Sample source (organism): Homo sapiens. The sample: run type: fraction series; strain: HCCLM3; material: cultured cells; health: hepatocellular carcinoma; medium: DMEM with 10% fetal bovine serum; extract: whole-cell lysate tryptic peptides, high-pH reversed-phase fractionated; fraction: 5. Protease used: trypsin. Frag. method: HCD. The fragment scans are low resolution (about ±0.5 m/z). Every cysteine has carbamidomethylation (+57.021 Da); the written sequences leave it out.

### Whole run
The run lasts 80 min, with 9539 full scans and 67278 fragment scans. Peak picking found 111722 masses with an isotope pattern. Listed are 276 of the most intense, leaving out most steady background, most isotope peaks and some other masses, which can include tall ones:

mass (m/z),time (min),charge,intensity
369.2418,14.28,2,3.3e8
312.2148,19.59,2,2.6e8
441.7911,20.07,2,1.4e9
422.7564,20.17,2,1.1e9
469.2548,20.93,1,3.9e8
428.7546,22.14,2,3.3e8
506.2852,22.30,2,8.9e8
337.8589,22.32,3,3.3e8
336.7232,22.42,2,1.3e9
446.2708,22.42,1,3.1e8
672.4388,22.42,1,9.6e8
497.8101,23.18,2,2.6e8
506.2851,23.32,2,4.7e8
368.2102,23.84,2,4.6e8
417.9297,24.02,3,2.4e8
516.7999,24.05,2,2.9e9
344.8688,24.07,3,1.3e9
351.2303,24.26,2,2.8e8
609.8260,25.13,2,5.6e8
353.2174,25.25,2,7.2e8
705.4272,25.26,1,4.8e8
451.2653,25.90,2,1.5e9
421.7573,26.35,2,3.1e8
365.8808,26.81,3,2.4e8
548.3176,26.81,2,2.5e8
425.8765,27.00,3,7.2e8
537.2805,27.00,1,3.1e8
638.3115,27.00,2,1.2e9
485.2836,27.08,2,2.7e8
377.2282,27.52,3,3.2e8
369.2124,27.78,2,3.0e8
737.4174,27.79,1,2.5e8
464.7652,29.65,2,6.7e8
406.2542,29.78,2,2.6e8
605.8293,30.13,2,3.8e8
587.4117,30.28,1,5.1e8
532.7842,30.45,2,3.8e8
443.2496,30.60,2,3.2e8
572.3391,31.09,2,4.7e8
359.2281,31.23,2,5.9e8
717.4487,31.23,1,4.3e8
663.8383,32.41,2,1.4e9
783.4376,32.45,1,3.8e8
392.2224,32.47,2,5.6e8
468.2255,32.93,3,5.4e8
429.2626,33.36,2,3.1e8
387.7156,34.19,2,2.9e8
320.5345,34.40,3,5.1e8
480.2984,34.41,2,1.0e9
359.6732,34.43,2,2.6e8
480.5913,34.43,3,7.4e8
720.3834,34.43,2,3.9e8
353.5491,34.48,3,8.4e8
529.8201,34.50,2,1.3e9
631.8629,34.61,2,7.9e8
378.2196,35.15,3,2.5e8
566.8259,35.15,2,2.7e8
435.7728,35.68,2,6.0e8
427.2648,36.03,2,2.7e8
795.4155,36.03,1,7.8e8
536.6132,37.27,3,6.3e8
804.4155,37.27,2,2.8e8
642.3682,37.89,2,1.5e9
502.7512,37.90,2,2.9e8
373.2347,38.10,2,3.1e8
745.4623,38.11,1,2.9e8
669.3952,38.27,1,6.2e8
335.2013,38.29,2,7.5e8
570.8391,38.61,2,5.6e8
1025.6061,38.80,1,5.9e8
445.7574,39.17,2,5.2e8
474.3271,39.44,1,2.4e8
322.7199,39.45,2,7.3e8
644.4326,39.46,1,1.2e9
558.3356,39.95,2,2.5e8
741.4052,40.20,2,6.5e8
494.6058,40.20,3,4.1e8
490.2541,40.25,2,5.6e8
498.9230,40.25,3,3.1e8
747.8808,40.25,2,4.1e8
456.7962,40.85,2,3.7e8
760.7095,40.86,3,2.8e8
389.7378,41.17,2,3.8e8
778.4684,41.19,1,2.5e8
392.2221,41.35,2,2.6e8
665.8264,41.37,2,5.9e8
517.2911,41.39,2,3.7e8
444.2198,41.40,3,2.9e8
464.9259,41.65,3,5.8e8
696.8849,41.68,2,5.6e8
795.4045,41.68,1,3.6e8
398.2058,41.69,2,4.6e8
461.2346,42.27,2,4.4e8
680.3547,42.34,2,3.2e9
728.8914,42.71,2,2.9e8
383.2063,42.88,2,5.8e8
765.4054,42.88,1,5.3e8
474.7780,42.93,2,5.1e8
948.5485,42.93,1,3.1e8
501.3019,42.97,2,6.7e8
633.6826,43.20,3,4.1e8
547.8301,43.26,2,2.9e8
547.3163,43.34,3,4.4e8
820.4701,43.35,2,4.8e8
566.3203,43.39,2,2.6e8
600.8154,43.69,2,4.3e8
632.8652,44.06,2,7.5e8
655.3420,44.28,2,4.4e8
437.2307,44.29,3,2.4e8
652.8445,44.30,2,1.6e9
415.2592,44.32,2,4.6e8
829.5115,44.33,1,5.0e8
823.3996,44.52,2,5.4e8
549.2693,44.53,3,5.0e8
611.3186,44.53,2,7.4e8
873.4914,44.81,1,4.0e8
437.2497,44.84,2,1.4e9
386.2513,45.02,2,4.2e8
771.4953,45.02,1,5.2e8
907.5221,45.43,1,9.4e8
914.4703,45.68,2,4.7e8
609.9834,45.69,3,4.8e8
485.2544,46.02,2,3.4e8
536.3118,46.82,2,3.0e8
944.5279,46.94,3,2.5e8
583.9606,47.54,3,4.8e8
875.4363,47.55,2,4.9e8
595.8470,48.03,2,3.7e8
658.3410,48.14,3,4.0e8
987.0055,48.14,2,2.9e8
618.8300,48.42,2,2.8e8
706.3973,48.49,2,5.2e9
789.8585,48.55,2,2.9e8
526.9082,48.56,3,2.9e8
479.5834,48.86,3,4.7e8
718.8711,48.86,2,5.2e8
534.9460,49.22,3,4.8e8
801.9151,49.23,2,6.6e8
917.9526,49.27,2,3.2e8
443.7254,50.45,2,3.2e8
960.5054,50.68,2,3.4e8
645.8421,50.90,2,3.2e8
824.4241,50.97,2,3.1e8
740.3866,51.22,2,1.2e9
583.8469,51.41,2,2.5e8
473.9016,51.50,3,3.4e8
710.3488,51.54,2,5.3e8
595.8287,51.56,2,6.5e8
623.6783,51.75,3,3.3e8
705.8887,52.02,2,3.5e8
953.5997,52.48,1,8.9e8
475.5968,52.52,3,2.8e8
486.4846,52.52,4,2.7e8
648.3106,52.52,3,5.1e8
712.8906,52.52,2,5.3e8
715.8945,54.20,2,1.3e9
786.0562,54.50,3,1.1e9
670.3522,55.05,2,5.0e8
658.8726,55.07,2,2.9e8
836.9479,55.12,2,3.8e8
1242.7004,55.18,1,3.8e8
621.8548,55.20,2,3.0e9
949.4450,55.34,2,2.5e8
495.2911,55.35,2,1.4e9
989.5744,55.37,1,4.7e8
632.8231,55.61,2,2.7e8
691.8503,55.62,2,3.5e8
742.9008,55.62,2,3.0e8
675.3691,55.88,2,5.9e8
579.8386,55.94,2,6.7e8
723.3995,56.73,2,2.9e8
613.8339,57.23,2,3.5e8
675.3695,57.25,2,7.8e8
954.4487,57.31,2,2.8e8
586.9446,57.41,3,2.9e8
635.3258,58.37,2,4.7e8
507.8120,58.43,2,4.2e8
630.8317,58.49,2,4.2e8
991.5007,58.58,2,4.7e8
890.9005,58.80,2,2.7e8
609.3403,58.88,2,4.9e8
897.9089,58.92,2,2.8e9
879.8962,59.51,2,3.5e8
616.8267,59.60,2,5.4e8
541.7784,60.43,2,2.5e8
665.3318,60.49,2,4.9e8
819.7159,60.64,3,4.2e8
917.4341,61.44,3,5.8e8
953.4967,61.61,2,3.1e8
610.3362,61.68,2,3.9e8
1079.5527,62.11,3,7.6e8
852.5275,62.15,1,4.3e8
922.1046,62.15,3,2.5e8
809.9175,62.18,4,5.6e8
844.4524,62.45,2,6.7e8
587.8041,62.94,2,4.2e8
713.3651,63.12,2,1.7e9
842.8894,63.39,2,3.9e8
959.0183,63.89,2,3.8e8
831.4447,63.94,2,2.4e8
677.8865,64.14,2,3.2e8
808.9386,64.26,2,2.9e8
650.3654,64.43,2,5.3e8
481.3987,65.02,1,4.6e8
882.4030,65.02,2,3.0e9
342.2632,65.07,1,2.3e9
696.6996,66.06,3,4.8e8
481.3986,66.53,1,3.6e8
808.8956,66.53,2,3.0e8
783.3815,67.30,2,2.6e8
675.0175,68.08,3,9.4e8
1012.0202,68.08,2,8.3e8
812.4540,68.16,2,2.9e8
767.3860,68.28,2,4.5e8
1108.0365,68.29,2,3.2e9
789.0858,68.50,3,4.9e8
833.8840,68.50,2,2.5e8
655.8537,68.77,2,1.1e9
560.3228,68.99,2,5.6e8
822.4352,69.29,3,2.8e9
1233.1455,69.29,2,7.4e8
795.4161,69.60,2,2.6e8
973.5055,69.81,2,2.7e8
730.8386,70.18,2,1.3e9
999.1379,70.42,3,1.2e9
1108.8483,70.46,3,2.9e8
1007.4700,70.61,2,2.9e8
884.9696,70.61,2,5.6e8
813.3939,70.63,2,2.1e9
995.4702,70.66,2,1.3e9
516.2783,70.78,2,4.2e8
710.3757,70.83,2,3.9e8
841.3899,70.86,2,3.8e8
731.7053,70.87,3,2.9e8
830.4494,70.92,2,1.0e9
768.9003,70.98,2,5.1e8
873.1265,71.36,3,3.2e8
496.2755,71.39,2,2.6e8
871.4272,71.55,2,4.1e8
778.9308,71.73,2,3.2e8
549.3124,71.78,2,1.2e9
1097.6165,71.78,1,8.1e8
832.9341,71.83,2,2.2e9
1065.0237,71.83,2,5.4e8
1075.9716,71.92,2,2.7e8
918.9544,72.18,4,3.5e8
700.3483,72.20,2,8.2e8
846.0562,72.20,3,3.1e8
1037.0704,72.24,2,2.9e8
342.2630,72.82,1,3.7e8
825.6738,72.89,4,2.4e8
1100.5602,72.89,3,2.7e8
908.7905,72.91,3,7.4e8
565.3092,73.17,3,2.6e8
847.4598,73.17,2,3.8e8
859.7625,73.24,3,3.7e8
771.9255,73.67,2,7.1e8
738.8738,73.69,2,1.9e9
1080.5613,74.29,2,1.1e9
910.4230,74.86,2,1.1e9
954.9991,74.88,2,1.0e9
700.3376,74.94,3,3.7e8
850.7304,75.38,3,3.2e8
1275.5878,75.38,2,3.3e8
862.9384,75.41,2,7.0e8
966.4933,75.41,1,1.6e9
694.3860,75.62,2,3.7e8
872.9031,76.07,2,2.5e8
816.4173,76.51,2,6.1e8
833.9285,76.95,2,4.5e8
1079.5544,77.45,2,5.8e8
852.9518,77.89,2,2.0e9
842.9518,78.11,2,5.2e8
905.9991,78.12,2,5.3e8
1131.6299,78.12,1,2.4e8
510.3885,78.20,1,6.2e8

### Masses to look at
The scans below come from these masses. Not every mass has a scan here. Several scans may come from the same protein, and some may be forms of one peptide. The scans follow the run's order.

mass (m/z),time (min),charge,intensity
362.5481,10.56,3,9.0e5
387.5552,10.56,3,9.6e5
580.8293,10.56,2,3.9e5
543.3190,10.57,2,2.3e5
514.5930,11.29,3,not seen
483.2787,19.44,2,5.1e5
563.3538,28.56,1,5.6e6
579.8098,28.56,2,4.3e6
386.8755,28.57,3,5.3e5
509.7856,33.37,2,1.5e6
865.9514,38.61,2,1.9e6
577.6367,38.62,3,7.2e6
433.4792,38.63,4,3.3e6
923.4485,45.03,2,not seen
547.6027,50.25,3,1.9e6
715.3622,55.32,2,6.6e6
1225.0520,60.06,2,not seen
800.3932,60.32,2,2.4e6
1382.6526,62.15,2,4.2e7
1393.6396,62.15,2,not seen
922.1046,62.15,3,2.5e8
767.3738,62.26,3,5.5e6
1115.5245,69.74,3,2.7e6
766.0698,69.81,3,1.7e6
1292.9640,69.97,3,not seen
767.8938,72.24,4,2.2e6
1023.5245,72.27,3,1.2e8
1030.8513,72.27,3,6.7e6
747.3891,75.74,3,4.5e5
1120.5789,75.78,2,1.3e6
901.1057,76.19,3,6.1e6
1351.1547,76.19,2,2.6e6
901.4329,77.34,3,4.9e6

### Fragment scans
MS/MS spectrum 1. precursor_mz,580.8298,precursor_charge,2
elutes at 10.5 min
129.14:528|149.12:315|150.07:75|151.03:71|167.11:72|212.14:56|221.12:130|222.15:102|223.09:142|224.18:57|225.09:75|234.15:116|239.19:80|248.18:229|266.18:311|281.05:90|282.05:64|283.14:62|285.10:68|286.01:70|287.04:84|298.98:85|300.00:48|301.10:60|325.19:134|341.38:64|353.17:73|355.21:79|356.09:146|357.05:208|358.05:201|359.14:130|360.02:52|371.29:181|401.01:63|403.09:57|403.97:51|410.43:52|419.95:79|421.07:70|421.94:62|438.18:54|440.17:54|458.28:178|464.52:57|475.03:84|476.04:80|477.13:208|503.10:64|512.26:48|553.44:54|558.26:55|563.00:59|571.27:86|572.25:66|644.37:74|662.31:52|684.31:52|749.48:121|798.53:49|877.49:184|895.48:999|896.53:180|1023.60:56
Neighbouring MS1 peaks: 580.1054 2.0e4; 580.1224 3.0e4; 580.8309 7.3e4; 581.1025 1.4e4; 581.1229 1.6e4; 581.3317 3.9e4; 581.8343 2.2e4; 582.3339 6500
Fragment assignments: 234.15 (y2 +SK), 371.29 (y3 +H), 458.28 (y4 +S), 571.27 (y5 +L), 684.31 (y6 +L), 798.53 (y7 +N), 895.48 (y8 +P), 1023.60 (y9 +K), 512.26 (y9^2+), 266.18 (b2 +HK), 477.13 (b4 +PN), 129.14 (y1-H2O), 353.17 (y3-H2O), 440.17 (y4-H2O), 877.49 (y8-H2O), 248.18 (b2-H2O), 896.53 (y8 iso1)
Rank 1: HKPNLLSHSK
Match confidence: 99%
From: DNA-binding protein REPIN1 (REPIN1, Q9BWE0)

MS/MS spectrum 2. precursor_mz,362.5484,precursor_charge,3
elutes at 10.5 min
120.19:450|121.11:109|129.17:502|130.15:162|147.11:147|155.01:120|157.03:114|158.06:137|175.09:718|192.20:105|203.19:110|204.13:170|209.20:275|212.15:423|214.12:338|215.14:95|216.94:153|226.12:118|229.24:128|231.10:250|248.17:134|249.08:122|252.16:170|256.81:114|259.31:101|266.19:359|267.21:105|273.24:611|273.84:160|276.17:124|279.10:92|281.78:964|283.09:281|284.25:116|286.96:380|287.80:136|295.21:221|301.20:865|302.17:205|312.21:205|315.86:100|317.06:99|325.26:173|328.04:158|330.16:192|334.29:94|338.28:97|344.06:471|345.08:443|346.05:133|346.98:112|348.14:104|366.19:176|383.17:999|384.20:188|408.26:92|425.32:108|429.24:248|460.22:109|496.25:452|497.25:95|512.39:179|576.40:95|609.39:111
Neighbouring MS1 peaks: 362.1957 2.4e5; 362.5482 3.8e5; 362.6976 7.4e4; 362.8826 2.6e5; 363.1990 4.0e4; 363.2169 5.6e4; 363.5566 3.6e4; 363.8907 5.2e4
Fragment assignments: 175.09 (y1 +R), 312.21 (y2 +H), 383.17 (y3 +A), 496.25 (y4 +I), 609.39 (y5 +L), 266.19 (b2 +HK), 158.06 (y1-NH3), 366.19 (y3-NH3), 248.17 (b2-H2O), 384.20 (y3 iso1), 497.25 (y4 iso1)
Rank 1: HKPNLIAHR
Match confidence: 99%
From: DNA-binding protein REPIN1 (REPIN1, Q9BWE0)

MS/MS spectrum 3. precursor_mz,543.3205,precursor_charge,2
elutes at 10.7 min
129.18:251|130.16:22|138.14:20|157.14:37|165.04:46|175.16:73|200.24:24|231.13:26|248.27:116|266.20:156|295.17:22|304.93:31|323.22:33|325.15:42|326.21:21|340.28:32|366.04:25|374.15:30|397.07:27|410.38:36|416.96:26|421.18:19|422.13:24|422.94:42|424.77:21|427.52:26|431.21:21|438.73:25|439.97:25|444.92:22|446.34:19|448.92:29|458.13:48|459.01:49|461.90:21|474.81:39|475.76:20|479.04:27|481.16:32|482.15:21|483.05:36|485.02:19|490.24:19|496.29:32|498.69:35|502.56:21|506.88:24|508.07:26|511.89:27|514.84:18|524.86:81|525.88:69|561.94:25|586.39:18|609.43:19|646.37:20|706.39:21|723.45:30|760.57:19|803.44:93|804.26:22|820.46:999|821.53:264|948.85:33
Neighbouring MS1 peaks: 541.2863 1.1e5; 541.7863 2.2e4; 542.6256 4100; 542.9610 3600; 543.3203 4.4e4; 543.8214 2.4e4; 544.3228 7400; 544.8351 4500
Same neutral mass as scan 2, at another charge and at about the same time. The peaks in common include scan 2's b2, y1 and y4.
Fragment assignments: 175.16 (y1 +R), 496.29 (y4 +IAH), 723.45 (y6 +NL), 820.46 (y7 +P), 474.81 (y8^2+ +K), 266.20 (b2 +HK), 157.14 (y1-H2O), 295.17 (y2-NH3), 706.39 (y6-NH3), 803.44 (y7-NH3), 248.27 (b2-H2O), 804.26 (y7-NH3 iso1), 821.53 (y7 iso1)
Rank 1: HKPNLIAHR
Match confidence: 98%
From: DNA-binding protein REPIN1 (REPIN1, Q9BWE0)

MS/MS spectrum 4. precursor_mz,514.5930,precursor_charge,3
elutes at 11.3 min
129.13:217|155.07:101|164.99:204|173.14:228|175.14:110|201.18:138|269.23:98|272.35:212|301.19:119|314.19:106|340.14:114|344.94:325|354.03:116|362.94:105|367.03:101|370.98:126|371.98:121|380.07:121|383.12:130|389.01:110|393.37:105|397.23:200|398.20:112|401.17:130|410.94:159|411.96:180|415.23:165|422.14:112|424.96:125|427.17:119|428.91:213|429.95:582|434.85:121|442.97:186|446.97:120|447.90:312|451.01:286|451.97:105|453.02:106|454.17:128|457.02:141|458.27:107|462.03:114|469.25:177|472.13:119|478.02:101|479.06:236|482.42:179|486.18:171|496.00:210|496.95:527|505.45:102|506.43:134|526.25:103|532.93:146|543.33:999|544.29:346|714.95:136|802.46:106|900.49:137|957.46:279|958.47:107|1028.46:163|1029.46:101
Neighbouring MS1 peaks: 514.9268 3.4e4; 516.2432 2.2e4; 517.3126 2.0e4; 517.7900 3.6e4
Fragment assignments: 543.33 (y5), 272.35 (y5^2+), 422.14 (y9^2+), 900.49 (y10 +G), 451.01 (y10^2+), 957.46 (y11 +G), 479.06 (y11^2+), 1028.46 (y12 +A), 447.90 (y17^3+), 714.95 (y18^2+ +S), 201.18 (b2 +LS), 526.25 (y5-NH3), 173.14 (a2), 442.97 (b13^2+ or b6), 544.29 (y5 iso1), 958.47 (y11 iso1), 1029.46 (y12 iso1)
Rank 1: LSGGAGAAGGGGADPGNKK
Match confidence: 99%
From: Transcriptional repressor protein YY1 (YY1, P25490)

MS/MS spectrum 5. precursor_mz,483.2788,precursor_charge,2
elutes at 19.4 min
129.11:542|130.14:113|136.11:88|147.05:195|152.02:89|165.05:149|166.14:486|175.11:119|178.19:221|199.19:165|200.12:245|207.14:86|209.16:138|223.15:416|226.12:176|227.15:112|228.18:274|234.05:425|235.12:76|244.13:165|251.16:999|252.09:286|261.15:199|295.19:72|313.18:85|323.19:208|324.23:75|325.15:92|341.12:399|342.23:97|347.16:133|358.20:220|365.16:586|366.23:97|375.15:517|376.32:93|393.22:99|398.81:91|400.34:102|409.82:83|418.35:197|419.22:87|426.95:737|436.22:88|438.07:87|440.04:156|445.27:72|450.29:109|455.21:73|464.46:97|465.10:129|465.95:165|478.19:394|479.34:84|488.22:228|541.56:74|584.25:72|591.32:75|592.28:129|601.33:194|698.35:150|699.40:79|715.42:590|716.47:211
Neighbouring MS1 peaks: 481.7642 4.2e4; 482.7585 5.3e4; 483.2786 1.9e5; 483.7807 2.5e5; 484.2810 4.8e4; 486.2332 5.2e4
Fragment assignments: 147.05 (y1 +K), 261.15 (y2 +N), 375.15 (y3 +N), 488.22 (y4 +I), 601.33 (y5 +L), 715.42 (y6 +N), 426.95 (y7^2+ +H), 251.16 (b2 +LH), 365.16 (b3 +N), 478.19 (b4 +L), 591.32 (b5 +I), 129.11 (y1-H2O), 244.13 (y2-NH3), 584.25 (y5-NH3), 698.35 (y6-NH3), 347.16 (b3-H2O), 223.15 (a2), 358.20 (y6^2+ or y3-NH3), 366.23 (b3 iso1), 376.32 (y3 iso1), 479.34 (b4 iso1), 699.40 (y6-NH3 iso1), 716.47 (y6 iso1)
Rank 1: LHNLINNK
Match confidence: 99%
From: 26S proteasome non-ATPase regulatory subunit 7 (PSMD7, P51665)

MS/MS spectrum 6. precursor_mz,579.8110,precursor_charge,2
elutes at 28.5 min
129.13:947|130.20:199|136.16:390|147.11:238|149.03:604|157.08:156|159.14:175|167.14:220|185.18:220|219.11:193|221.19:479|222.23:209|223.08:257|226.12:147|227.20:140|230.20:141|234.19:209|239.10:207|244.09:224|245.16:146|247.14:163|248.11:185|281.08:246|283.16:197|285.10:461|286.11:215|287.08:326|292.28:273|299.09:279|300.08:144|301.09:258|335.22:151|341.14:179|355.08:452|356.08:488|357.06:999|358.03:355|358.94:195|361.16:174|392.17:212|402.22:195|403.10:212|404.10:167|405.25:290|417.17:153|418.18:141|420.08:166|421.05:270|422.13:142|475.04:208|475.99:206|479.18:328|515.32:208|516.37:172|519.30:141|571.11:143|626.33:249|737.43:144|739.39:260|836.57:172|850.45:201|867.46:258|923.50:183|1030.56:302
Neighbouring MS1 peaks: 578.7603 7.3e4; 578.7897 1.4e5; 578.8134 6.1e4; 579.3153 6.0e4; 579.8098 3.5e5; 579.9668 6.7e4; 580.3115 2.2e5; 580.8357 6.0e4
Fragment assignments: 147.11 (y1 +K), 234.19 (y2 +S), 335.22 (y3 +T), 392.17 (y4 +G), 479.18 (y5 +S), 626.33 (y6 +F), 739.39 (y7 +I), 867.46 (y8 +Q), 1030.56 (y9 +Y), 292.28 (b2 +KY), 129.13 (y1-H2O), 850.45 (y8-NH3), 402.22 (b3-H2O), 515.32 (b4-H2O), 571.11 (precursor-H2O^2+), 136.16 (immonium Y)
Rank 1: KYQIFSGTSK
Match confidence: 99%
From: N-myc-interactor (NMI, Q13287)

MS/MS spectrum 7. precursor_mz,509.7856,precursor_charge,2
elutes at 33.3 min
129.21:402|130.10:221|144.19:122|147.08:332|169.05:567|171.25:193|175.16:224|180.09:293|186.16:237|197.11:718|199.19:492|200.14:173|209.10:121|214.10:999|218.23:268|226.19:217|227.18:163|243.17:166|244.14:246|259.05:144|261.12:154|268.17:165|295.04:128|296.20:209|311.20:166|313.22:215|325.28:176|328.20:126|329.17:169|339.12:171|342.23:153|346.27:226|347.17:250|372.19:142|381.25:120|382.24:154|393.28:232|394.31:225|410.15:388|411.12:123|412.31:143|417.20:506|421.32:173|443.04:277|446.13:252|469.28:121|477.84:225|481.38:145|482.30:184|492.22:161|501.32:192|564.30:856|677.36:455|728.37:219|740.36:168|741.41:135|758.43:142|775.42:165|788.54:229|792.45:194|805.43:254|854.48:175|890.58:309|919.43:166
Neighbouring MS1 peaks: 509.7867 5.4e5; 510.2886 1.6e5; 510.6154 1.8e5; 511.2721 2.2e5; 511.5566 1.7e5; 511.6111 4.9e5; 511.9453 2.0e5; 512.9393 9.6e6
Fragment assignments: 147.08 (y1 +K), 218.23 (y2 +A), 346.27 (y3 +Q), 417.20 (y4 +A), 209.10 (y4^2+), 564.30 (y5 +F), 677.36 (y6 +L), 805.43 (y7 +Q), 919.43 (y8 +N), 214.10 (b2 +VN), 342.23 (b3 +Q), 328.20 (y3-H2O), 329.17 (y3-NH3), 197.11 (b2-NH3), 854.48 (b8-H2O), 186.16 (a2)
Rank 1: VNQLFAQAK
Match confidence: 99%
From: Protein GUCD1 (GUCD1, Q96NT3)

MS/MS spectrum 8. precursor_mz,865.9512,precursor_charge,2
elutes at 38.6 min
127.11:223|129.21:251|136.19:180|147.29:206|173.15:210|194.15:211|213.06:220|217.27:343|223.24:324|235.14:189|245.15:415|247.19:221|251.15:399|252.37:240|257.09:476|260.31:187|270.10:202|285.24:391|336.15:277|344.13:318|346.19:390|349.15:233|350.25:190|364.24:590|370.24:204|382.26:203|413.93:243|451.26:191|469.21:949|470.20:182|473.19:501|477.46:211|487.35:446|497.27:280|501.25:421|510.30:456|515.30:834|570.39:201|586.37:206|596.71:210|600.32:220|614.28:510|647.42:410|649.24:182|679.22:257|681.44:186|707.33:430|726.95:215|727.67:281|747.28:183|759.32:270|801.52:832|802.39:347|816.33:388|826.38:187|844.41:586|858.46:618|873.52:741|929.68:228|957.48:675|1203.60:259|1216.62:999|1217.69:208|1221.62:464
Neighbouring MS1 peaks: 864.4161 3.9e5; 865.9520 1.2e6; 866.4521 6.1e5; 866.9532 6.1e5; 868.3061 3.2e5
Fragment assignments: 260.31 (y2 +IK), 510.30 (y4 +HL), 647.42 (y5 +H), 873.52 (y7 +PE), 1216.62 (y10 +PFV), 801.52 (y13^2+ +TFH), 515.30 (b4), 759.32 (b6 +PF), 858.46 (b7 +V), 1221.62 (b10 +PEH), 129.21 (y1-H2O), 213.06 (b2-H2O), 497.27 (b4-H2O), 1203.60 (b10-H2O), 1217.69 (y10 iso1)
Rank 1: ETFHPFVPEHHLIK
Match confidence: 99%
From: Glycoprotein-N-acetylgalactosamine 3-beta-galactosyltransferase 1 (C1GALT1, Q9NS00)

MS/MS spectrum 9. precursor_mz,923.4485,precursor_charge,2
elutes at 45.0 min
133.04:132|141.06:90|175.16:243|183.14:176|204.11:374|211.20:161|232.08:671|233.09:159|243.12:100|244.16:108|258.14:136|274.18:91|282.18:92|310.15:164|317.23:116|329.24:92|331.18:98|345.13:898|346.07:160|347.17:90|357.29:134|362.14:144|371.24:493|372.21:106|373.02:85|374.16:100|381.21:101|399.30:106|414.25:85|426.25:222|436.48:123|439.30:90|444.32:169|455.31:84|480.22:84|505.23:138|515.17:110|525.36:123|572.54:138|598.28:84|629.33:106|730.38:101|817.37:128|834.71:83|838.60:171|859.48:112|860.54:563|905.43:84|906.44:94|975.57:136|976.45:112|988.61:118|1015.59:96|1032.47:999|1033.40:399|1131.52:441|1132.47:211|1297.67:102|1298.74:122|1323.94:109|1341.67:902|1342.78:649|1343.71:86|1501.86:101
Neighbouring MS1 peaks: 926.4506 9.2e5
Fragment assignments: 175.16 (y1 +R), 347.17 (y3 +TA), 515.17 (y5 +PA), 629.33 (y7 +GG), 730.38 (y8 +T), 817.37 (y9 +S), 975.57 (y11 +GT), 1032.47 (y12 +G), 1131.52 (y13 +V), 1341.67 (y15 +PL), 1501.86 (y16 +C), 232.08 (b2 +CA), 345.13 (b3 +L), 505.23 (b4 +C), 329.24 (y3-H2O), 133.04 (a1), 204.11 (a2), 317.23 (a3), 1033.40 (y12 iso1), 1132.47 (y13 iso1), 1342.78 (y15 iso1)
Rank 1: CALCPLVGGTSTGGPATAR
Match confidence: 99%
From: E3 ubiquitin-protein ligase TRIM56 (TRIM56, Q9BRZ2)

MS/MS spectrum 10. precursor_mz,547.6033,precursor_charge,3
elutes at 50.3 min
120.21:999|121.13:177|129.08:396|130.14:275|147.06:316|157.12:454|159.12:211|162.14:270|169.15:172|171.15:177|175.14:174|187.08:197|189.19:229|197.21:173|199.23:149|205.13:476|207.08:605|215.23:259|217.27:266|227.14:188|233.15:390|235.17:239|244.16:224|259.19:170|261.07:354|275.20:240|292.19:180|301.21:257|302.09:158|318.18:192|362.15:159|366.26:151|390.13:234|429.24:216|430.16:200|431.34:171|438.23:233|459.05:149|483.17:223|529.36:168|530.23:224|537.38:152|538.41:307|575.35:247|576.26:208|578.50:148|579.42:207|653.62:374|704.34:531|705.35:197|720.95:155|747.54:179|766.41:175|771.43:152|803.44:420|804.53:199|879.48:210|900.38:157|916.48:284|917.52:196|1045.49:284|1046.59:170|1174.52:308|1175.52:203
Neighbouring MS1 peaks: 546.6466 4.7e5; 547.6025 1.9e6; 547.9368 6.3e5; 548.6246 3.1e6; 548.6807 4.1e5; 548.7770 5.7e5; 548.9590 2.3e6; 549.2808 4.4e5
Fragment assignments: 147.06 (y1 +K), 275.20 (y2 +K), 438.23 (y3 +Y), 575.35 (y4 +H), 704.34 (y5 +E), 803.44 (y6 +V), 916.48 (y7 +L), 459.05 (y7^2+), 1045.49 (y8 +E), 1174.52 (y9 +E), 653.62 (y10^2+ +M), 747.54 (y12^2+ +ST), 235.17 (b2 +FS), 129.08 (y1-H2O), 318.18 (b3-H2O), 207.08 (a2), 120.21 (immonium F), 705.35 (y5 iso1), 804.53 (y6 iso1), 917.52 (y7 iso1), 1046.59 (y8 iso1), 1175.52 (y9 iso1)
Rank 1: FSTMEELVEHYKK
Match confidence: 99%
From: SH2/SH3 adapter protein NCK1 (NCK1, P16333)

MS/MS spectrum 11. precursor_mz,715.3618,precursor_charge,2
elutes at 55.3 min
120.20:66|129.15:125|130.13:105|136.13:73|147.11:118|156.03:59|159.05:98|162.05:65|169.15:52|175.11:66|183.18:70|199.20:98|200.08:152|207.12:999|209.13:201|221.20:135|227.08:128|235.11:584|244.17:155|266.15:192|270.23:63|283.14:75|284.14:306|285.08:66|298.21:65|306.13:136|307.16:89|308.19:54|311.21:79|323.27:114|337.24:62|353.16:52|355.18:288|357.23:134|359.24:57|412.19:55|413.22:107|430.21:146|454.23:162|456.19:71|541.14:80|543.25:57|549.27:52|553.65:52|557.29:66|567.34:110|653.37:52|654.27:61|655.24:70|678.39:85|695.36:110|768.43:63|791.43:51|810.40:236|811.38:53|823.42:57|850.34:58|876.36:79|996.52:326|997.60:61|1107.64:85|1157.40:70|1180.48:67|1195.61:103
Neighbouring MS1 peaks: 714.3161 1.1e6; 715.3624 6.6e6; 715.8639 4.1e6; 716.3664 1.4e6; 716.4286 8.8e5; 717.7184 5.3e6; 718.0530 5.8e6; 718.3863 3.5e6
Fragment assignments: 147.11 (y1 +K), 284.14 (y2 +H), 355.18 (y3 +A), 454.23 (y4 +V), 567.34 (y5 +L), 695.36 (y6 +Q), 810.40 (y7 +D), 996.52 (y8 +W), 1195.61 (y10 +AQ), 235.11 (b2 +SF), 306.13 (b3 +A), 129.15 (y1-H2O), 266.15 (y2-H2O), 337.24 (y3-H2O), 549.27 (y5-H2O), 678.39 (y6-NH3), 207.12 (a2), 120.20 (immonium F), 159.05 (immonium W), 811.38 (y7 iso1), 997.60 (y8 iso1)
Rank 1: SFAQWDQLVAHK
Match confidence: 99%
From: DNA-binding protein REPIN1 (REPIN1, Q9BWE0)

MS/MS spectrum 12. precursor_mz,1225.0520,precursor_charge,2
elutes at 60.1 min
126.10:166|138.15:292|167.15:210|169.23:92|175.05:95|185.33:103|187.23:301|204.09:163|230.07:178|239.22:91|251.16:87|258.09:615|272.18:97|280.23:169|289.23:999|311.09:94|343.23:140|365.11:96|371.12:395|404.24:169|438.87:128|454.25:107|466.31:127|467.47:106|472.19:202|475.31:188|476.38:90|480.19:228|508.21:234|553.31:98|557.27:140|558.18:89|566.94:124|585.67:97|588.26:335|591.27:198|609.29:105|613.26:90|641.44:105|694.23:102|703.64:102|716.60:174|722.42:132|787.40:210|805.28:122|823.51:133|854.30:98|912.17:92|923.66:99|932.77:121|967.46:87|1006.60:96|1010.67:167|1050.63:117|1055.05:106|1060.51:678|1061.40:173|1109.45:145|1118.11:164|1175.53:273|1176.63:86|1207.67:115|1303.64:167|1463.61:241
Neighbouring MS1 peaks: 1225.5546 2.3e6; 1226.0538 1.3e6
Fragment assignments: 175.05 (y1 +R), 289.23 (y3 +GG), 404.24 (y4 +D), 475.31 (y5 +A), 588.26 (y6 +L), 787.40 (y8 +AQ), 1060.51 (y10 +CL), 1175.53 (y11 +D), 1303.64 (y12 +Q), 1463.61 (y13 +C), 1118.11 (y19^2+), 472.19 (b4), 722.42 (b6 +LH), 823.51 (b7 +T), 272.18 (y3-NH3), 454.25 (b4-H2O), 187.23 (a2), 557.27 (a5), 1061.40 (y10 iso1), 1176.63 (y11 iso1)
Rank 1: TLPCLHTYCQDCLAQLADGGR
Match confidence: 99%
From: E3 ubiquitin-protein ligase TRIM56 (TRIM56, Q9BRZ2)

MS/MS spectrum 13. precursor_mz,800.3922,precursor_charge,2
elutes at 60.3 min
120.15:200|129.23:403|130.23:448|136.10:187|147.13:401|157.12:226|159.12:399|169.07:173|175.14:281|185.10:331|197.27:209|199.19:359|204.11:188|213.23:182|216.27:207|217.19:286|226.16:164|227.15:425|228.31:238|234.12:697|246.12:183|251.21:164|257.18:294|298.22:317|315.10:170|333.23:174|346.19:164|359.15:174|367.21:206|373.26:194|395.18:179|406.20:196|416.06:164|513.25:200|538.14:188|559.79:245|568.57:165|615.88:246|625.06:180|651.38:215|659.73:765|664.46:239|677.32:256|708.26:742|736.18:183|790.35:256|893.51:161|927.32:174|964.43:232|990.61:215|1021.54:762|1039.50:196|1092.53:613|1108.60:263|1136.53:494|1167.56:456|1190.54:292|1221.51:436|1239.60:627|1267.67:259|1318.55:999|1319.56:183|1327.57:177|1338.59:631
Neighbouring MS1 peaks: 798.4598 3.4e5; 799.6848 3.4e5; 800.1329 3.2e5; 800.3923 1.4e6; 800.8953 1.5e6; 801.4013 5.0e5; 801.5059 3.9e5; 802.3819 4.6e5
Fragment assignments: 147.13 (y1 +K), 333.23 (y3 +VS), 1167.56 (y10), 1338.59 (y12 +GN), 1136.53 (b11), 1267.67 (b12 +M), 315.10 (y3-H2O), 416.06 (b5-NH3), 513.25 (b6-NH3), 234.12 (y2 or a3)
Rank 1: FGGGNPELLTQMVSK plus a sodium ion in place of a proton (+21.982 Da), site not determined
Match confidence: 40%
From: Trifunctional enzyme subunit alpha, mitochondrial (HADHA, P40939), if the peptide is right

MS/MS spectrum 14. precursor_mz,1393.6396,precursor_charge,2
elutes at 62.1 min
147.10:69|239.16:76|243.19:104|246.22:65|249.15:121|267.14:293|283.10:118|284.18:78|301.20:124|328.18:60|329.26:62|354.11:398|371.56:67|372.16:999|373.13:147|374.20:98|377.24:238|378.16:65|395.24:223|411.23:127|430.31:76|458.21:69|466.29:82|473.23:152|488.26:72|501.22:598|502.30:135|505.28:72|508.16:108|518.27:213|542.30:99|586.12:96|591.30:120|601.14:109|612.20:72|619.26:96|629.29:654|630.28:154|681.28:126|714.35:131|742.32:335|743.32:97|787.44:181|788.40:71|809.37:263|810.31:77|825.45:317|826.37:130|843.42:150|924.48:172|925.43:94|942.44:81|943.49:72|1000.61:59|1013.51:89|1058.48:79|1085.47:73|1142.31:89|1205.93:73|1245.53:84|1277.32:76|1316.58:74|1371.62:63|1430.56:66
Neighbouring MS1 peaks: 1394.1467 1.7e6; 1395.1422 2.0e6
Fragment assignments: 147.10 (y1 +K), 246.22 (y2 +V), 377.24 (y3 +M), 505.28 (y4 +Q), 619.26 (y5 +N), 787.44 (y7 +PA), 1085.47 (y9 +FE[Cation:Na]), 1245.53 (y10 +C), 1316.58 (y11 +A), 1430.56 (y12 +N), 372.16 (b3 +AYH), 501.22 (b4 +E), 629.29 (b5 +Q), 742.32 (b6 +L), 843.42 (b7 +T), 942.44 (b8 +V), 1013.51 (b9 +A), 1000.61 (b17^2+), 488.26 (y4-NH3), 354.11 (b3-H2O), 612.20 (b5-NH3), 825.45 (b7-H2O), 924.48 (b8-H2O), 473.23 (a4), 714.35 (a6), 373.13 (b3 iso1), 378.16 (y3 iso1), 502.30 (b4 iso1), 630.28 (b5 iso1), 743.32 (b6 iso1), 788.40 (y7 iso1)
Rank 1: AYHEQLTVAEITNACFEPANQMVK plus a sodium ion in place of a proton (+21.982 Da), site not determined
Match confidence: 90%
From: Tubulin alpha-1C chain (TUBA1C, Q9BQE3)

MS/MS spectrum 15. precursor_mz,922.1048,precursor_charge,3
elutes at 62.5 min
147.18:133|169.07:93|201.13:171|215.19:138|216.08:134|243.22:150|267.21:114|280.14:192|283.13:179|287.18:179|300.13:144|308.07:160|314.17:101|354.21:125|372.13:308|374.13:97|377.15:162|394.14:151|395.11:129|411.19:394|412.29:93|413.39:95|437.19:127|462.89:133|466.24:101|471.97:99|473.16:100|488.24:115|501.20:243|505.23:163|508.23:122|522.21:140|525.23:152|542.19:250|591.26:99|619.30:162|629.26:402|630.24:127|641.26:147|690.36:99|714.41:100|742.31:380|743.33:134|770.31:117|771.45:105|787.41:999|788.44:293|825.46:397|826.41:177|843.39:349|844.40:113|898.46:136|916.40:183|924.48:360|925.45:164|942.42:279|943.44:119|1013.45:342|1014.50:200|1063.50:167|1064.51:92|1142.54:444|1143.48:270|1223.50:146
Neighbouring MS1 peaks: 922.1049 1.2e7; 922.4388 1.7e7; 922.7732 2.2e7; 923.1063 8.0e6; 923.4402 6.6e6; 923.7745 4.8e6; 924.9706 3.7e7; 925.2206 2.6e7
Against scan 14, this peptide measures about 21.97 Da lighter. Shared peaks include that scan's b7, b8, b9, y1, y3, y4, y5 and y7. Shifted by that mass: scan 14's y9 to 1063.50, y10 to 1223.50.
Fragment assignments: 147.18 (y1 +K), 377.15 (y3 +MV), 505.23 (y4 +Q), 619.30 (y5 +N), 690.36 (y6 +A), 787.41 (y7 +P), 394.14 (y7^2+), 916.40 (y8 +E), 1063.50 (y9 +F), 1223.50 (y10 +C), 372.13 (b3 +AYH), 501.20 (b4 +E), 629.26 (b5 +Q), 742.31 (b6 +L), 843.39 (b7 +T), 942.42 (b8 +V), 471.97 (b8^2+), 1013.45 (b9 +A), 1142.54 (b10 +E), 488.24 (y4-NH3), 770.31 (y7-NH3), 354.21 (b3-H2O), 924.48 (b8-H2O), 473.16 (a4), 898.46 (y8-H2O or y23^3+), 630.24 (b5 iso1), 743.33 (b6 iso1), 788.44 (y7 iso1), 844.40 (b7 iso1), 943.44 (b8 iso1), 1014.50 (b9 iso1), 1064.51 (y9 iso1), 1143.48 (b10 iso1)
Rank 1: AYHEQLTVAEITNACFEPANQMVK
Match confidence: 99%
From: Tubulin alpha-1C chain (TUBA1C, Q9BQE3)

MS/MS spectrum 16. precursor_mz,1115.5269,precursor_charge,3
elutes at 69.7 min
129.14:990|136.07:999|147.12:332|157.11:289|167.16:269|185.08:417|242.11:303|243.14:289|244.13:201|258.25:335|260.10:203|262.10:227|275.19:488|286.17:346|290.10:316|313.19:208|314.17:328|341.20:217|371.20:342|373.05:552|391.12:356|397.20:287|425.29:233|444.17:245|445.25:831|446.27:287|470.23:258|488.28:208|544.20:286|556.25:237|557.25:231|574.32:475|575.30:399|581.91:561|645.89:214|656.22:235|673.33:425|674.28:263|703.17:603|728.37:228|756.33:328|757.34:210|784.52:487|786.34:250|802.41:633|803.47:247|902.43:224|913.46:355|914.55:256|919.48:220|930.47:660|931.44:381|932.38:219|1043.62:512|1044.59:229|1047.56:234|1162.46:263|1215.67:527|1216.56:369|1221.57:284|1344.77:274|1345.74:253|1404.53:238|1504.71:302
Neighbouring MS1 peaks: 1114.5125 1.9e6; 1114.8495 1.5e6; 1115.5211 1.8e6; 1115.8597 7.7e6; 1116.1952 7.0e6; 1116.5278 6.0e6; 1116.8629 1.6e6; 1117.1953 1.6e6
Fragment assignments: 147.12 (y1 +K), 275.19 (y2 +K), 445.25 (y4 +GL), 574.32 (y5 +E), 673.33 (y6 +V), 802.41 (y7 +E), 930.47 (y8 +Q), 1043.62 (y9 +L), 1215.67 (y11 +TA), 1344.77 (y12 +E), 1504.71 (y13 +C), 397.20 (b8^2+), 1221.57 (b11 +HYQ), 129.14 (y1-H2O), 371.20 (y3-NH3), 556.25 (y5-H2O), 157.11 (b2-H2O), 488.28 (b5-H2O), 902.43 (a9), 136.07 (immonium Y), 446.27 (y4 iso1), 803.47 (y7 iso1), 931.44 (y8 iso1), 1044.59 (y9 iso1), 1216.56 (y11 iso1), 1345.74 (y12 iso1)
Rank 1: SSPSFSSLHYQDAGNYVCETALQEVEGLKK
Match confidence: 90%
From: CD166 antigen (ALCAM, Q13740)

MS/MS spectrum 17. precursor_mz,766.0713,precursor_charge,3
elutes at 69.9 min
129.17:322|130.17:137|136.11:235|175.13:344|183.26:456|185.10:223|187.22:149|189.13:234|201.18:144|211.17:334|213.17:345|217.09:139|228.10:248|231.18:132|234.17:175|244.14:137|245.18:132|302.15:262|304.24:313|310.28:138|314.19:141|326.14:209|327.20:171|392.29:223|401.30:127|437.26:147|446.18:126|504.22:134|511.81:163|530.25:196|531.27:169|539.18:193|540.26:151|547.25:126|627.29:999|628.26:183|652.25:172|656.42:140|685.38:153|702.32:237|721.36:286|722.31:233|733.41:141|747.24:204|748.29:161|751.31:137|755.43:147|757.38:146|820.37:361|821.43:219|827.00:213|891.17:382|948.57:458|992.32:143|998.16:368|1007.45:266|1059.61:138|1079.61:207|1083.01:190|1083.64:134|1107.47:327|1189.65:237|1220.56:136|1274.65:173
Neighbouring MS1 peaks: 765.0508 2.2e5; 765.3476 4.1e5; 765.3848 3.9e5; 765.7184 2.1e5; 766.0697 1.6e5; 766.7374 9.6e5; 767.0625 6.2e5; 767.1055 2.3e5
Fragment assignments: 175.13 (y1 +R), 304.24 (y2 +E), 217.09 (y3^2+ +E), 530.25 (y4 +P), 627.29 (y5 +P), 314.19 (y5^2+), 755.43 (y6 +K), 511.81 (y9^2+ +PGL), 1079.61 (y10 +G), 721.36 (y13^2+ +E[Cation:Na]PL), 891.17 (y16^2+ +QLV), 948.57 (y17^2+ +D), 998.16 (y18^2+ +V), 1083.01 (y20^2+ +GL), 189.13 (b2 +MG), 302.15 (b3 +L), 401.30 (b4 +V), 757.38 (b7 +DQL), 1007.45 (b9 +VE[Cation:Na]), 1274.65 (b12 +PLG), 628.26 (y5 iso1)
Rank 1: MGLVDQLVEPLGPGLKPPEER plus a sodium ion in place of a proton (+21.982 Da), site not determined
Match confidence: 90%
From: Trifunctional enzyme subunit alpha, mitochondrial (HADHA, P40939)

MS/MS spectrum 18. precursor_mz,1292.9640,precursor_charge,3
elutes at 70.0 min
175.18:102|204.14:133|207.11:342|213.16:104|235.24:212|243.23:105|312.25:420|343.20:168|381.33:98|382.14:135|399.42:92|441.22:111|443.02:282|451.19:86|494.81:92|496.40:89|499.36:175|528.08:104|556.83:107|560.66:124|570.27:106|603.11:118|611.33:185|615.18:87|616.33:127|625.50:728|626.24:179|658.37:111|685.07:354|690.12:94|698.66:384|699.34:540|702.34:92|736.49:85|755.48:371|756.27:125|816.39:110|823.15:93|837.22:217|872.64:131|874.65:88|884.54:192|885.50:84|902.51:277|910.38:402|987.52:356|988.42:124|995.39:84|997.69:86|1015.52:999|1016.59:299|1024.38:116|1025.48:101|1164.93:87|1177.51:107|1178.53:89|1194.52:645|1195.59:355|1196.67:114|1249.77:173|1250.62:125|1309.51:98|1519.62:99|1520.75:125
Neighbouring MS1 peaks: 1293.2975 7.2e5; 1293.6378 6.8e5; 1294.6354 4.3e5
Fragment assignments: 175.18 (y1 +R), 312.25 (y2 +H), 441.22 (y3 +E), 570.27 (y4 +E), 699.34 (y5 +E), 910.38 (y7 +PN), 1024.38 (y8 +N), 1194.52 (y10 +GL), 1309.51 (y11 +D), 1519.62 (y13 +PI), 343.20 (b3 +EGR), 702.34 (b6 +PVY), 902.51 (b8 +IS), 1015.52 (b9 +L), 556.83 (b10^2+ +P), 1249.77 (b11 +H), 625.50 (b11^2+), 698.66 (b12^2+ +F), 755.48 (b13^2+ +L), 837.22 (b14^2+ +Y), 872.64 (b15^2+ +A), 1177.51 (y10-NH3), 884.54 (b8-H2O), 1016.59 (b9 iso1), 1178.53 (y10-NH3 iso1), 1195.59 (y10 iso1), 1250.62 (b11 iso1)
Rank 1: EGRPVYISLPHFLYASPDVSEPIDGLNPNEEEHR
Match confidence: 99%
From: Platelet glycoprotein 4 (CD36, P16671)

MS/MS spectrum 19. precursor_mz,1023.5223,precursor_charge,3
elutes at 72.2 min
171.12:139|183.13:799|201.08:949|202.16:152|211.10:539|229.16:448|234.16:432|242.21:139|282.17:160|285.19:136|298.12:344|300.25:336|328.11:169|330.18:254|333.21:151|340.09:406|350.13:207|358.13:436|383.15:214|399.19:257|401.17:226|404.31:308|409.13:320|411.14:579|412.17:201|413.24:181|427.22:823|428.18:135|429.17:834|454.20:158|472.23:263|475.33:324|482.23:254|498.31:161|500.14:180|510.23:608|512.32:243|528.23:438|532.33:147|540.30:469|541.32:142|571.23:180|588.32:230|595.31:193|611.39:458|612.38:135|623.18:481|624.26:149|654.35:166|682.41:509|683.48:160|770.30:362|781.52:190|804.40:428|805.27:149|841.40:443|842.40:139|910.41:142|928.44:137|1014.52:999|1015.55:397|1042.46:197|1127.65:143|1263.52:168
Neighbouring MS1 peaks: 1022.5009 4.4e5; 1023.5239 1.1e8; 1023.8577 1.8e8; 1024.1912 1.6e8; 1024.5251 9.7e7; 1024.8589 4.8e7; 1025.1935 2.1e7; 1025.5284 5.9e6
Fragment assignments: 234.16 (y2 +SK), 333.21 (y3 +V), 404.31 (y4 +A), 475.33 (y5 +A), 588.32 (y6 +I), 804.40 (y8 +SE), 1014.52 (y10 +PI), 1127.65 (y11 +L), 229.16 (b2 +EV), 358.13 (b3 +E), 429.17 (b4 +A), 528.23 (b5 +V), 1263.52 (b11), 571.23 (y6-NH3), 211.10 (b2-H2O), 340.09 (b3-H2O), 411.14 (b4-H2O), 510.23 (b5-H2O), 201.08 (a2), 330.18 (a3), 401.17 (a4), 412.17 (b4-H2O iso1), 805.27 (y8 iso1), 1015.55 (y10 iso1)
Rank 1: EVEAVIPDHCIFASNTSALPISEIAAVSK
Match confidence: 99%
From: Trifunctional enzyme subunit alpha, mitochondrial (HADHA, P40939)

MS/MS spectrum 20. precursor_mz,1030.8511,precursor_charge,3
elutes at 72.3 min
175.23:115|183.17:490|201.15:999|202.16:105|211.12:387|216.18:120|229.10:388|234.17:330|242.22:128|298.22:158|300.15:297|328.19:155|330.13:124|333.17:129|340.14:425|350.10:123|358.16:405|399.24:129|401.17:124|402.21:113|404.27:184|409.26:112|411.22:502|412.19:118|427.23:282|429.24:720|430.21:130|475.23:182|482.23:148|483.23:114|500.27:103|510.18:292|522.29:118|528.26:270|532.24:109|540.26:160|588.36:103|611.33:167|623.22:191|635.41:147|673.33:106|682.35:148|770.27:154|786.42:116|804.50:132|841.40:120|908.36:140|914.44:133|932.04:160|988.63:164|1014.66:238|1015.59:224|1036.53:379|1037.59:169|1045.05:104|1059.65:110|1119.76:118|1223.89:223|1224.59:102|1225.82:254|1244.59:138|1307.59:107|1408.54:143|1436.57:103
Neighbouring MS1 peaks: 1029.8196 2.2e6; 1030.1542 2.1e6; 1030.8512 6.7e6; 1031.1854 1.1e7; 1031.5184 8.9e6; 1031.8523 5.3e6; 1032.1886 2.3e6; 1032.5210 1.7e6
Against scan 19, the neutral mass is about 21.99 Da heavier. The peaks in common include scan 19's b3, b4, b5, y2, y3, y4, y5 and y6. Shifted by that mass: that scan's y10 to 1036.53.
Fragment assignments: 234.17 (y2 +SK), 333.17 (y3 +V), 404.27 (y4 +A), 475.23 (y5 +A), 588.36 (y6 +I), 1036.53 (y10), 1307.59 (y13 +SAL), 841.40 (y17^2+), 914.44 (y18^2+ +F), 1119.76 (y21^2+ +HCI), 1225.82 (y23^2+ +PD), 229.10 (b2 +EV), 358.16 (b3 +E), 429.24 (b4 +A), 528.26 (b5 +V), 216.18 (y2-H2O), 211.12 (b2-H2O), 340.14 (b3-H2O), 411.22 (b4-H2O), 201.15 (a2), 330.13 (a3), 401.17 (a4), 500.27 (a5), 412.19 (b4-H2O iso1), 430.21 (b4 iso1), 1037.59 (y10 iso1)
Rank 1: EVEAVIPDHCIFASNTSALPISEIAAVSK and a sodium ion in place of a proton (+21.982 Da), position not fixed by the fragments
Match confidence: 90%
From: Trifunctional enzyme subunit alpha, mitochondrial (HADHA, P40939)

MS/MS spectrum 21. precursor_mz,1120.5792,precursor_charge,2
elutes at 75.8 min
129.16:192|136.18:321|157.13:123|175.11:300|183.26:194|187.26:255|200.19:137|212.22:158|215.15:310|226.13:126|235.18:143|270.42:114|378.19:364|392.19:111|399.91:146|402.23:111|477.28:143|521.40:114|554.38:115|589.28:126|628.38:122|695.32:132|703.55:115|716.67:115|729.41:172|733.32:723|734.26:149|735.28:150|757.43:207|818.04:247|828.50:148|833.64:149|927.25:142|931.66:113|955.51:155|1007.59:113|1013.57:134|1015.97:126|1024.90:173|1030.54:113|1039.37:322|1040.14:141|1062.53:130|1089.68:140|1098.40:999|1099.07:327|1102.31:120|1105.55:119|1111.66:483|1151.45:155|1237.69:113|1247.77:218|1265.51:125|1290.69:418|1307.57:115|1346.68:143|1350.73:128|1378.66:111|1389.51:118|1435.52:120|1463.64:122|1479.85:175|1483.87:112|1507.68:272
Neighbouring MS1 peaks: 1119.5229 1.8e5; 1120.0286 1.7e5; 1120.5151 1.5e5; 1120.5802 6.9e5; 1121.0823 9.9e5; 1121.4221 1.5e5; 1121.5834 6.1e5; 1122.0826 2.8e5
Fragment assignments: 175.11 (y1 +R), 402.23 (y4 +GLG), 733.32 (y7 +PSF), 1483.87 (y14), 1013.57 (y18^2+), 215.15 (b2 +TL), 378.19 (b3 +Y), 477.28 (b4 +V), 628.38 (b5 +E[Cation:Na]), 757.43 (b6 +E), 955.51 (b8 +VV), 1265.51 (b11 +PNV), 1378.66 (b12 +I), 1507.68 (b13 +E), 157.13 (y1-H2O), 187.26 (a2), 729.41 (a6), 828.50 (a7), 1237.69 (a11), 1350.73 (a12), 1111.66 (precursor-H2O^2+), 136.18 (immonium Y), 734.26 (y7 iso1)
Rank 1: TLYVEEVVPNVIEPSFGLGR with a sodium ion in place of a proton (+21.982 Da) (unlocalised)
Match confidence: 90%
From: Glycine--tRNA ligase (GARS1, P41250)

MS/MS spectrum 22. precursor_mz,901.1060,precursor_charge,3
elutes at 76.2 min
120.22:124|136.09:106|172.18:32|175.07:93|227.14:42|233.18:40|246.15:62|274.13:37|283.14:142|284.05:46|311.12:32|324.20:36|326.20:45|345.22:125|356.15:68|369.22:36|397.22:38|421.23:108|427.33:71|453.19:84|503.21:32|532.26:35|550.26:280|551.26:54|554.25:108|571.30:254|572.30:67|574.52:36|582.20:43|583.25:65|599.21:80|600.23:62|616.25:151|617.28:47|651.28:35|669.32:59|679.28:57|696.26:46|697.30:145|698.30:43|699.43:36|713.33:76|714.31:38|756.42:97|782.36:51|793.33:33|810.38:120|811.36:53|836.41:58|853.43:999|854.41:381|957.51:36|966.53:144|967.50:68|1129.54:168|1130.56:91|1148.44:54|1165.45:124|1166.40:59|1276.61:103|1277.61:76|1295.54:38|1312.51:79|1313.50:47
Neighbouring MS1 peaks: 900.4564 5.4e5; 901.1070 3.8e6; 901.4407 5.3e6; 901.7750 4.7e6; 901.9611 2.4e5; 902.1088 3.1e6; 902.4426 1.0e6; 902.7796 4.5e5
Fragment assignments: 175.07 (y1 +R), 345.22 (y3 +GI), 571.30 (y5 +PE), 756.42 (y7 +GQ), 853.43 (y8 +P), 966.53 (y9 +L), 1129.54 (y10 +Y), 1276.61 (y11 +F), 274.13 (b2 +CL), 616.25 (b6), 810.38 (b8 +PP), 1165.45 (b11 +PEE), 1312.51 (b12 +F), 554.25 (y5-NH3), 836.41 (y8-NH3), 599.21 (b6-NH3), 696.26 (b7-NH3), 793.33 (b8-NH3), 1148.44 (b11-NH3), 1295.54 (b12-NH3), 246.15 (a2), 782.36 (a8), 120.22 (immonium F), 136.09 (immonium Y), 572.30 (y5 iso1), 617.28 (b6 iso1), 811.36 (b8 iso1), 854.41 (y8 iso1), 967.50 (y9 iso1), 1130.56 (y10 iso1), 1166.40 (b11 iso1), 1277.61 (y11 iso1), 1313.50 (b12 iso1)
Rank 1: CLGNGNPPPEEFLFYLPGQPEGIR
Match confidence: 99%
From: CD166 antigen (ALCAM, Q13740)

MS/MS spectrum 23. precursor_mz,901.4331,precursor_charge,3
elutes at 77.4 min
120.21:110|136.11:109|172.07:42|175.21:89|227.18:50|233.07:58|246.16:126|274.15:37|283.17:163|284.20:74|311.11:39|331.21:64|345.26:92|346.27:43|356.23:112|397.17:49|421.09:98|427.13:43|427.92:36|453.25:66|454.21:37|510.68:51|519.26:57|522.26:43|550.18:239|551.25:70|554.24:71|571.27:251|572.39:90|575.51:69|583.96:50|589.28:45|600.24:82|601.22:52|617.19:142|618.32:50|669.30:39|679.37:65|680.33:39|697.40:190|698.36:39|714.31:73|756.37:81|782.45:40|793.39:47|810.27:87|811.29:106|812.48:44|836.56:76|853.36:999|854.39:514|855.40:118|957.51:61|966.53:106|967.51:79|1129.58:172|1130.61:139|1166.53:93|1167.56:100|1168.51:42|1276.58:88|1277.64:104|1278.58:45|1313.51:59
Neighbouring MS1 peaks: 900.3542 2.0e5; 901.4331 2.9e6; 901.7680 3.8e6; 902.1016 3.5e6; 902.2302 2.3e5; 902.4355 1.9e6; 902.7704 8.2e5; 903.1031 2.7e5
Compared with scan 22, the neutral mass is about 0.98 Da heavier. The peaks in common include that scan's y1, y3, y5, y7, y8, y9, y10 and y11.
Fragment assignments: 175.21 (y1 +R), 345.26 (y3 +GI), 571.27 (y5 +PE), 756.37 (y7 +GQ), 853.36 (y8 +P), 427.13 (y8^2+), 966.53 (y9 +L), 1129.58 (y10 +Y), 1276.58 (y11 +F), 274.15 (b2 +CL), 331.21 (b3 +G), 617.19 (b6 +N[Deamidated]GN), 714.31 (b7 +P), 811.29 (b8 +P), 1166.53 (b11 +PEE), 1313.51 (b12 +F), 554.24 (y5-NH3), 600.24 (b6-NH3), 793.39 (b8-H2O), 246.16 (a2), 120.21 (immonium F), 136.11 (immonium Y), 572.39 (y5 iso1), 618.32 (b6 iso1), 812.48 (b8 iso1), 854.39 (y8 iso1), 967.51 (y9 iso1), 1130.61 (y10 iso1)
Rank 1: CLGN[Deamidated]GNPPPEEFLFYLPGQPEGIR
Match confidence: 80%
Not ruled out: CLGNGN[Deamidated]PPPEEFLFYLPGQPEGIR (prob. 15%)
Positional isomers that this scan does not fully resolve.
From: CD166 antigen (ALCAM, Q13740)

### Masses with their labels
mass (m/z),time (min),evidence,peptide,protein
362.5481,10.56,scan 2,HKPNLIAHR,REPIN1
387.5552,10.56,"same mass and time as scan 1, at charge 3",HKPNLLSHSK,REPIN1
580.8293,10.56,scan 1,HKPNLLSHSK,REPIN1
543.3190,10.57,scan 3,HKPNLIAHR,REPIN1
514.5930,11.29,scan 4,LSGGAGAAGGGGADPGNKK,YY1
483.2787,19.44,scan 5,LHNLINNK,PSMD7
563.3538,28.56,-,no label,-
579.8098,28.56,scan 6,KYQIFSGTSK,NMI
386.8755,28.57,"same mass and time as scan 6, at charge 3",KYQIFSGTSK,NMI
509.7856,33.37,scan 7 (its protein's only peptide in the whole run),VNQLFAQAK,GUCD1 (rests on one peptide)
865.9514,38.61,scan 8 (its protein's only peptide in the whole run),ETFHPFVPEHHLIK,C1GALT1 (rests on one peptide)
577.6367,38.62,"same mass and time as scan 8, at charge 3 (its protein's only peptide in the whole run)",ETFHPFVPEHHLIK,C1GALT1 (rests on one peptide)
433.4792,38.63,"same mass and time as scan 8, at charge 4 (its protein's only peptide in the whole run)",ETFHPFVPEHHLIK,C1GALT1 (rests on one peptide)
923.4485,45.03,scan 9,CALCPLVGGTSTGGPATAR,TRIM56
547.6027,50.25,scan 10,FSTMEELVEHYKK,NCK1
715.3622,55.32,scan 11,SFAQWDQLVAHK,REPIN1
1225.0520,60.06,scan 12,TLPCLHTYCQDCLAQLADGGR,TRIM56
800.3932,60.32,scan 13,FGGGNPELLTQMVSK with a sodium ion in place of a proton (+21.982 Da); the site is not settled (only a guess),"HADHA, if the peptide is right"
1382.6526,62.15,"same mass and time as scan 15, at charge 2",AYHEQLTVAEITNACFEPANQMVK,TUBA1C
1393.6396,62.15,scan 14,"AYHEQLTVAEITNACFEPANQMVK plus a sodium ion in place of a proton (+21.982 Da), site not determined",TUBA1C
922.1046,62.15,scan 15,AYHEQLTVAEITNACFEPANQMVK,TUBA1C
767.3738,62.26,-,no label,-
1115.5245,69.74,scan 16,SSPSFSSLHYQDAGNYVCETALQEVEGLKK,ALCAM
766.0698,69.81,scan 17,"MGLVDQLVEPLGPGLKPPEER and a sodium ion in place of a proton (+21.982 Da), position not fixed by the fragments",HADHA
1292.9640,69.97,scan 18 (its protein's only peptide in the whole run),EGRPVYISLPHFLYASPDVSEPIDGLNPNEEEHR,CD36 (rests on one peptide)
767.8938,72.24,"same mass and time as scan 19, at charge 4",EVEAVIPDHCIFASNTSALPISEIAAVSK,HADHA
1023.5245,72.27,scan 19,EVEAVIPDHCIFASNTSALPISEIAAVSK,HADHA
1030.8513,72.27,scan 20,EVEAVIPDHCIFASNTSALPISEIAAVSK with a sodium ion in place of a proton (+21.982 Da); the site is not settled,HADHA
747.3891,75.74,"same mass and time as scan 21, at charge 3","TLYVEEVVPNVIEPSFGLGR and a sodium ion in place of a proton (+21.982 Da), position not fixed by the fragments",GARS1
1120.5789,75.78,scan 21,TLYVEEVVPNVIEPSFGLGR with a sodium ion in place of a proton (+21.982 Da) (unlocalised),GARS1
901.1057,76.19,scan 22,CLGNGNPPPEEFLFYLPGQPEGIR,ALCAM
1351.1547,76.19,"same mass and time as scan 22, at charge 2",CLGNGNPPPEEFLFYLPGQPEGIR,ALCAM
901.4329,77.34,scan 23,CLGN[Deamidated]GNPPPEEFLFYLPGQPEGIR (site uncertain),ALCAM

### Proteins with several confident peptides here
- Scans 1, 2, 3 and 11: 3 peptides of DNA-binding protein REPIN1 (REPIN1, Q9BWE0). These scans cover residues 185-196, 247-255 and 303-312 of its 567 residues.
- Scans 9 and 12: 2 peptides of E3 ubiquitin-protein ligase TRIM56 (TRIM56, Q9BRZ2). These scans cover residues 33-53 and 101-119 of its 755 residues.
- Scans 16, 22 and 23: 2 peptides of CD166 antigen (ALCAM, Q13740). These scans cover residues 270-293 and 375-404 of its 583 residues.
- Scans 17, 19 and 20: 2 peptides of Trifunctional enzyme subunit alpha, mitochondrial (HADHA, P40939). These scans cover residues 215-235 and 461-489 of its 763 residues. Scan 13 may belong here too.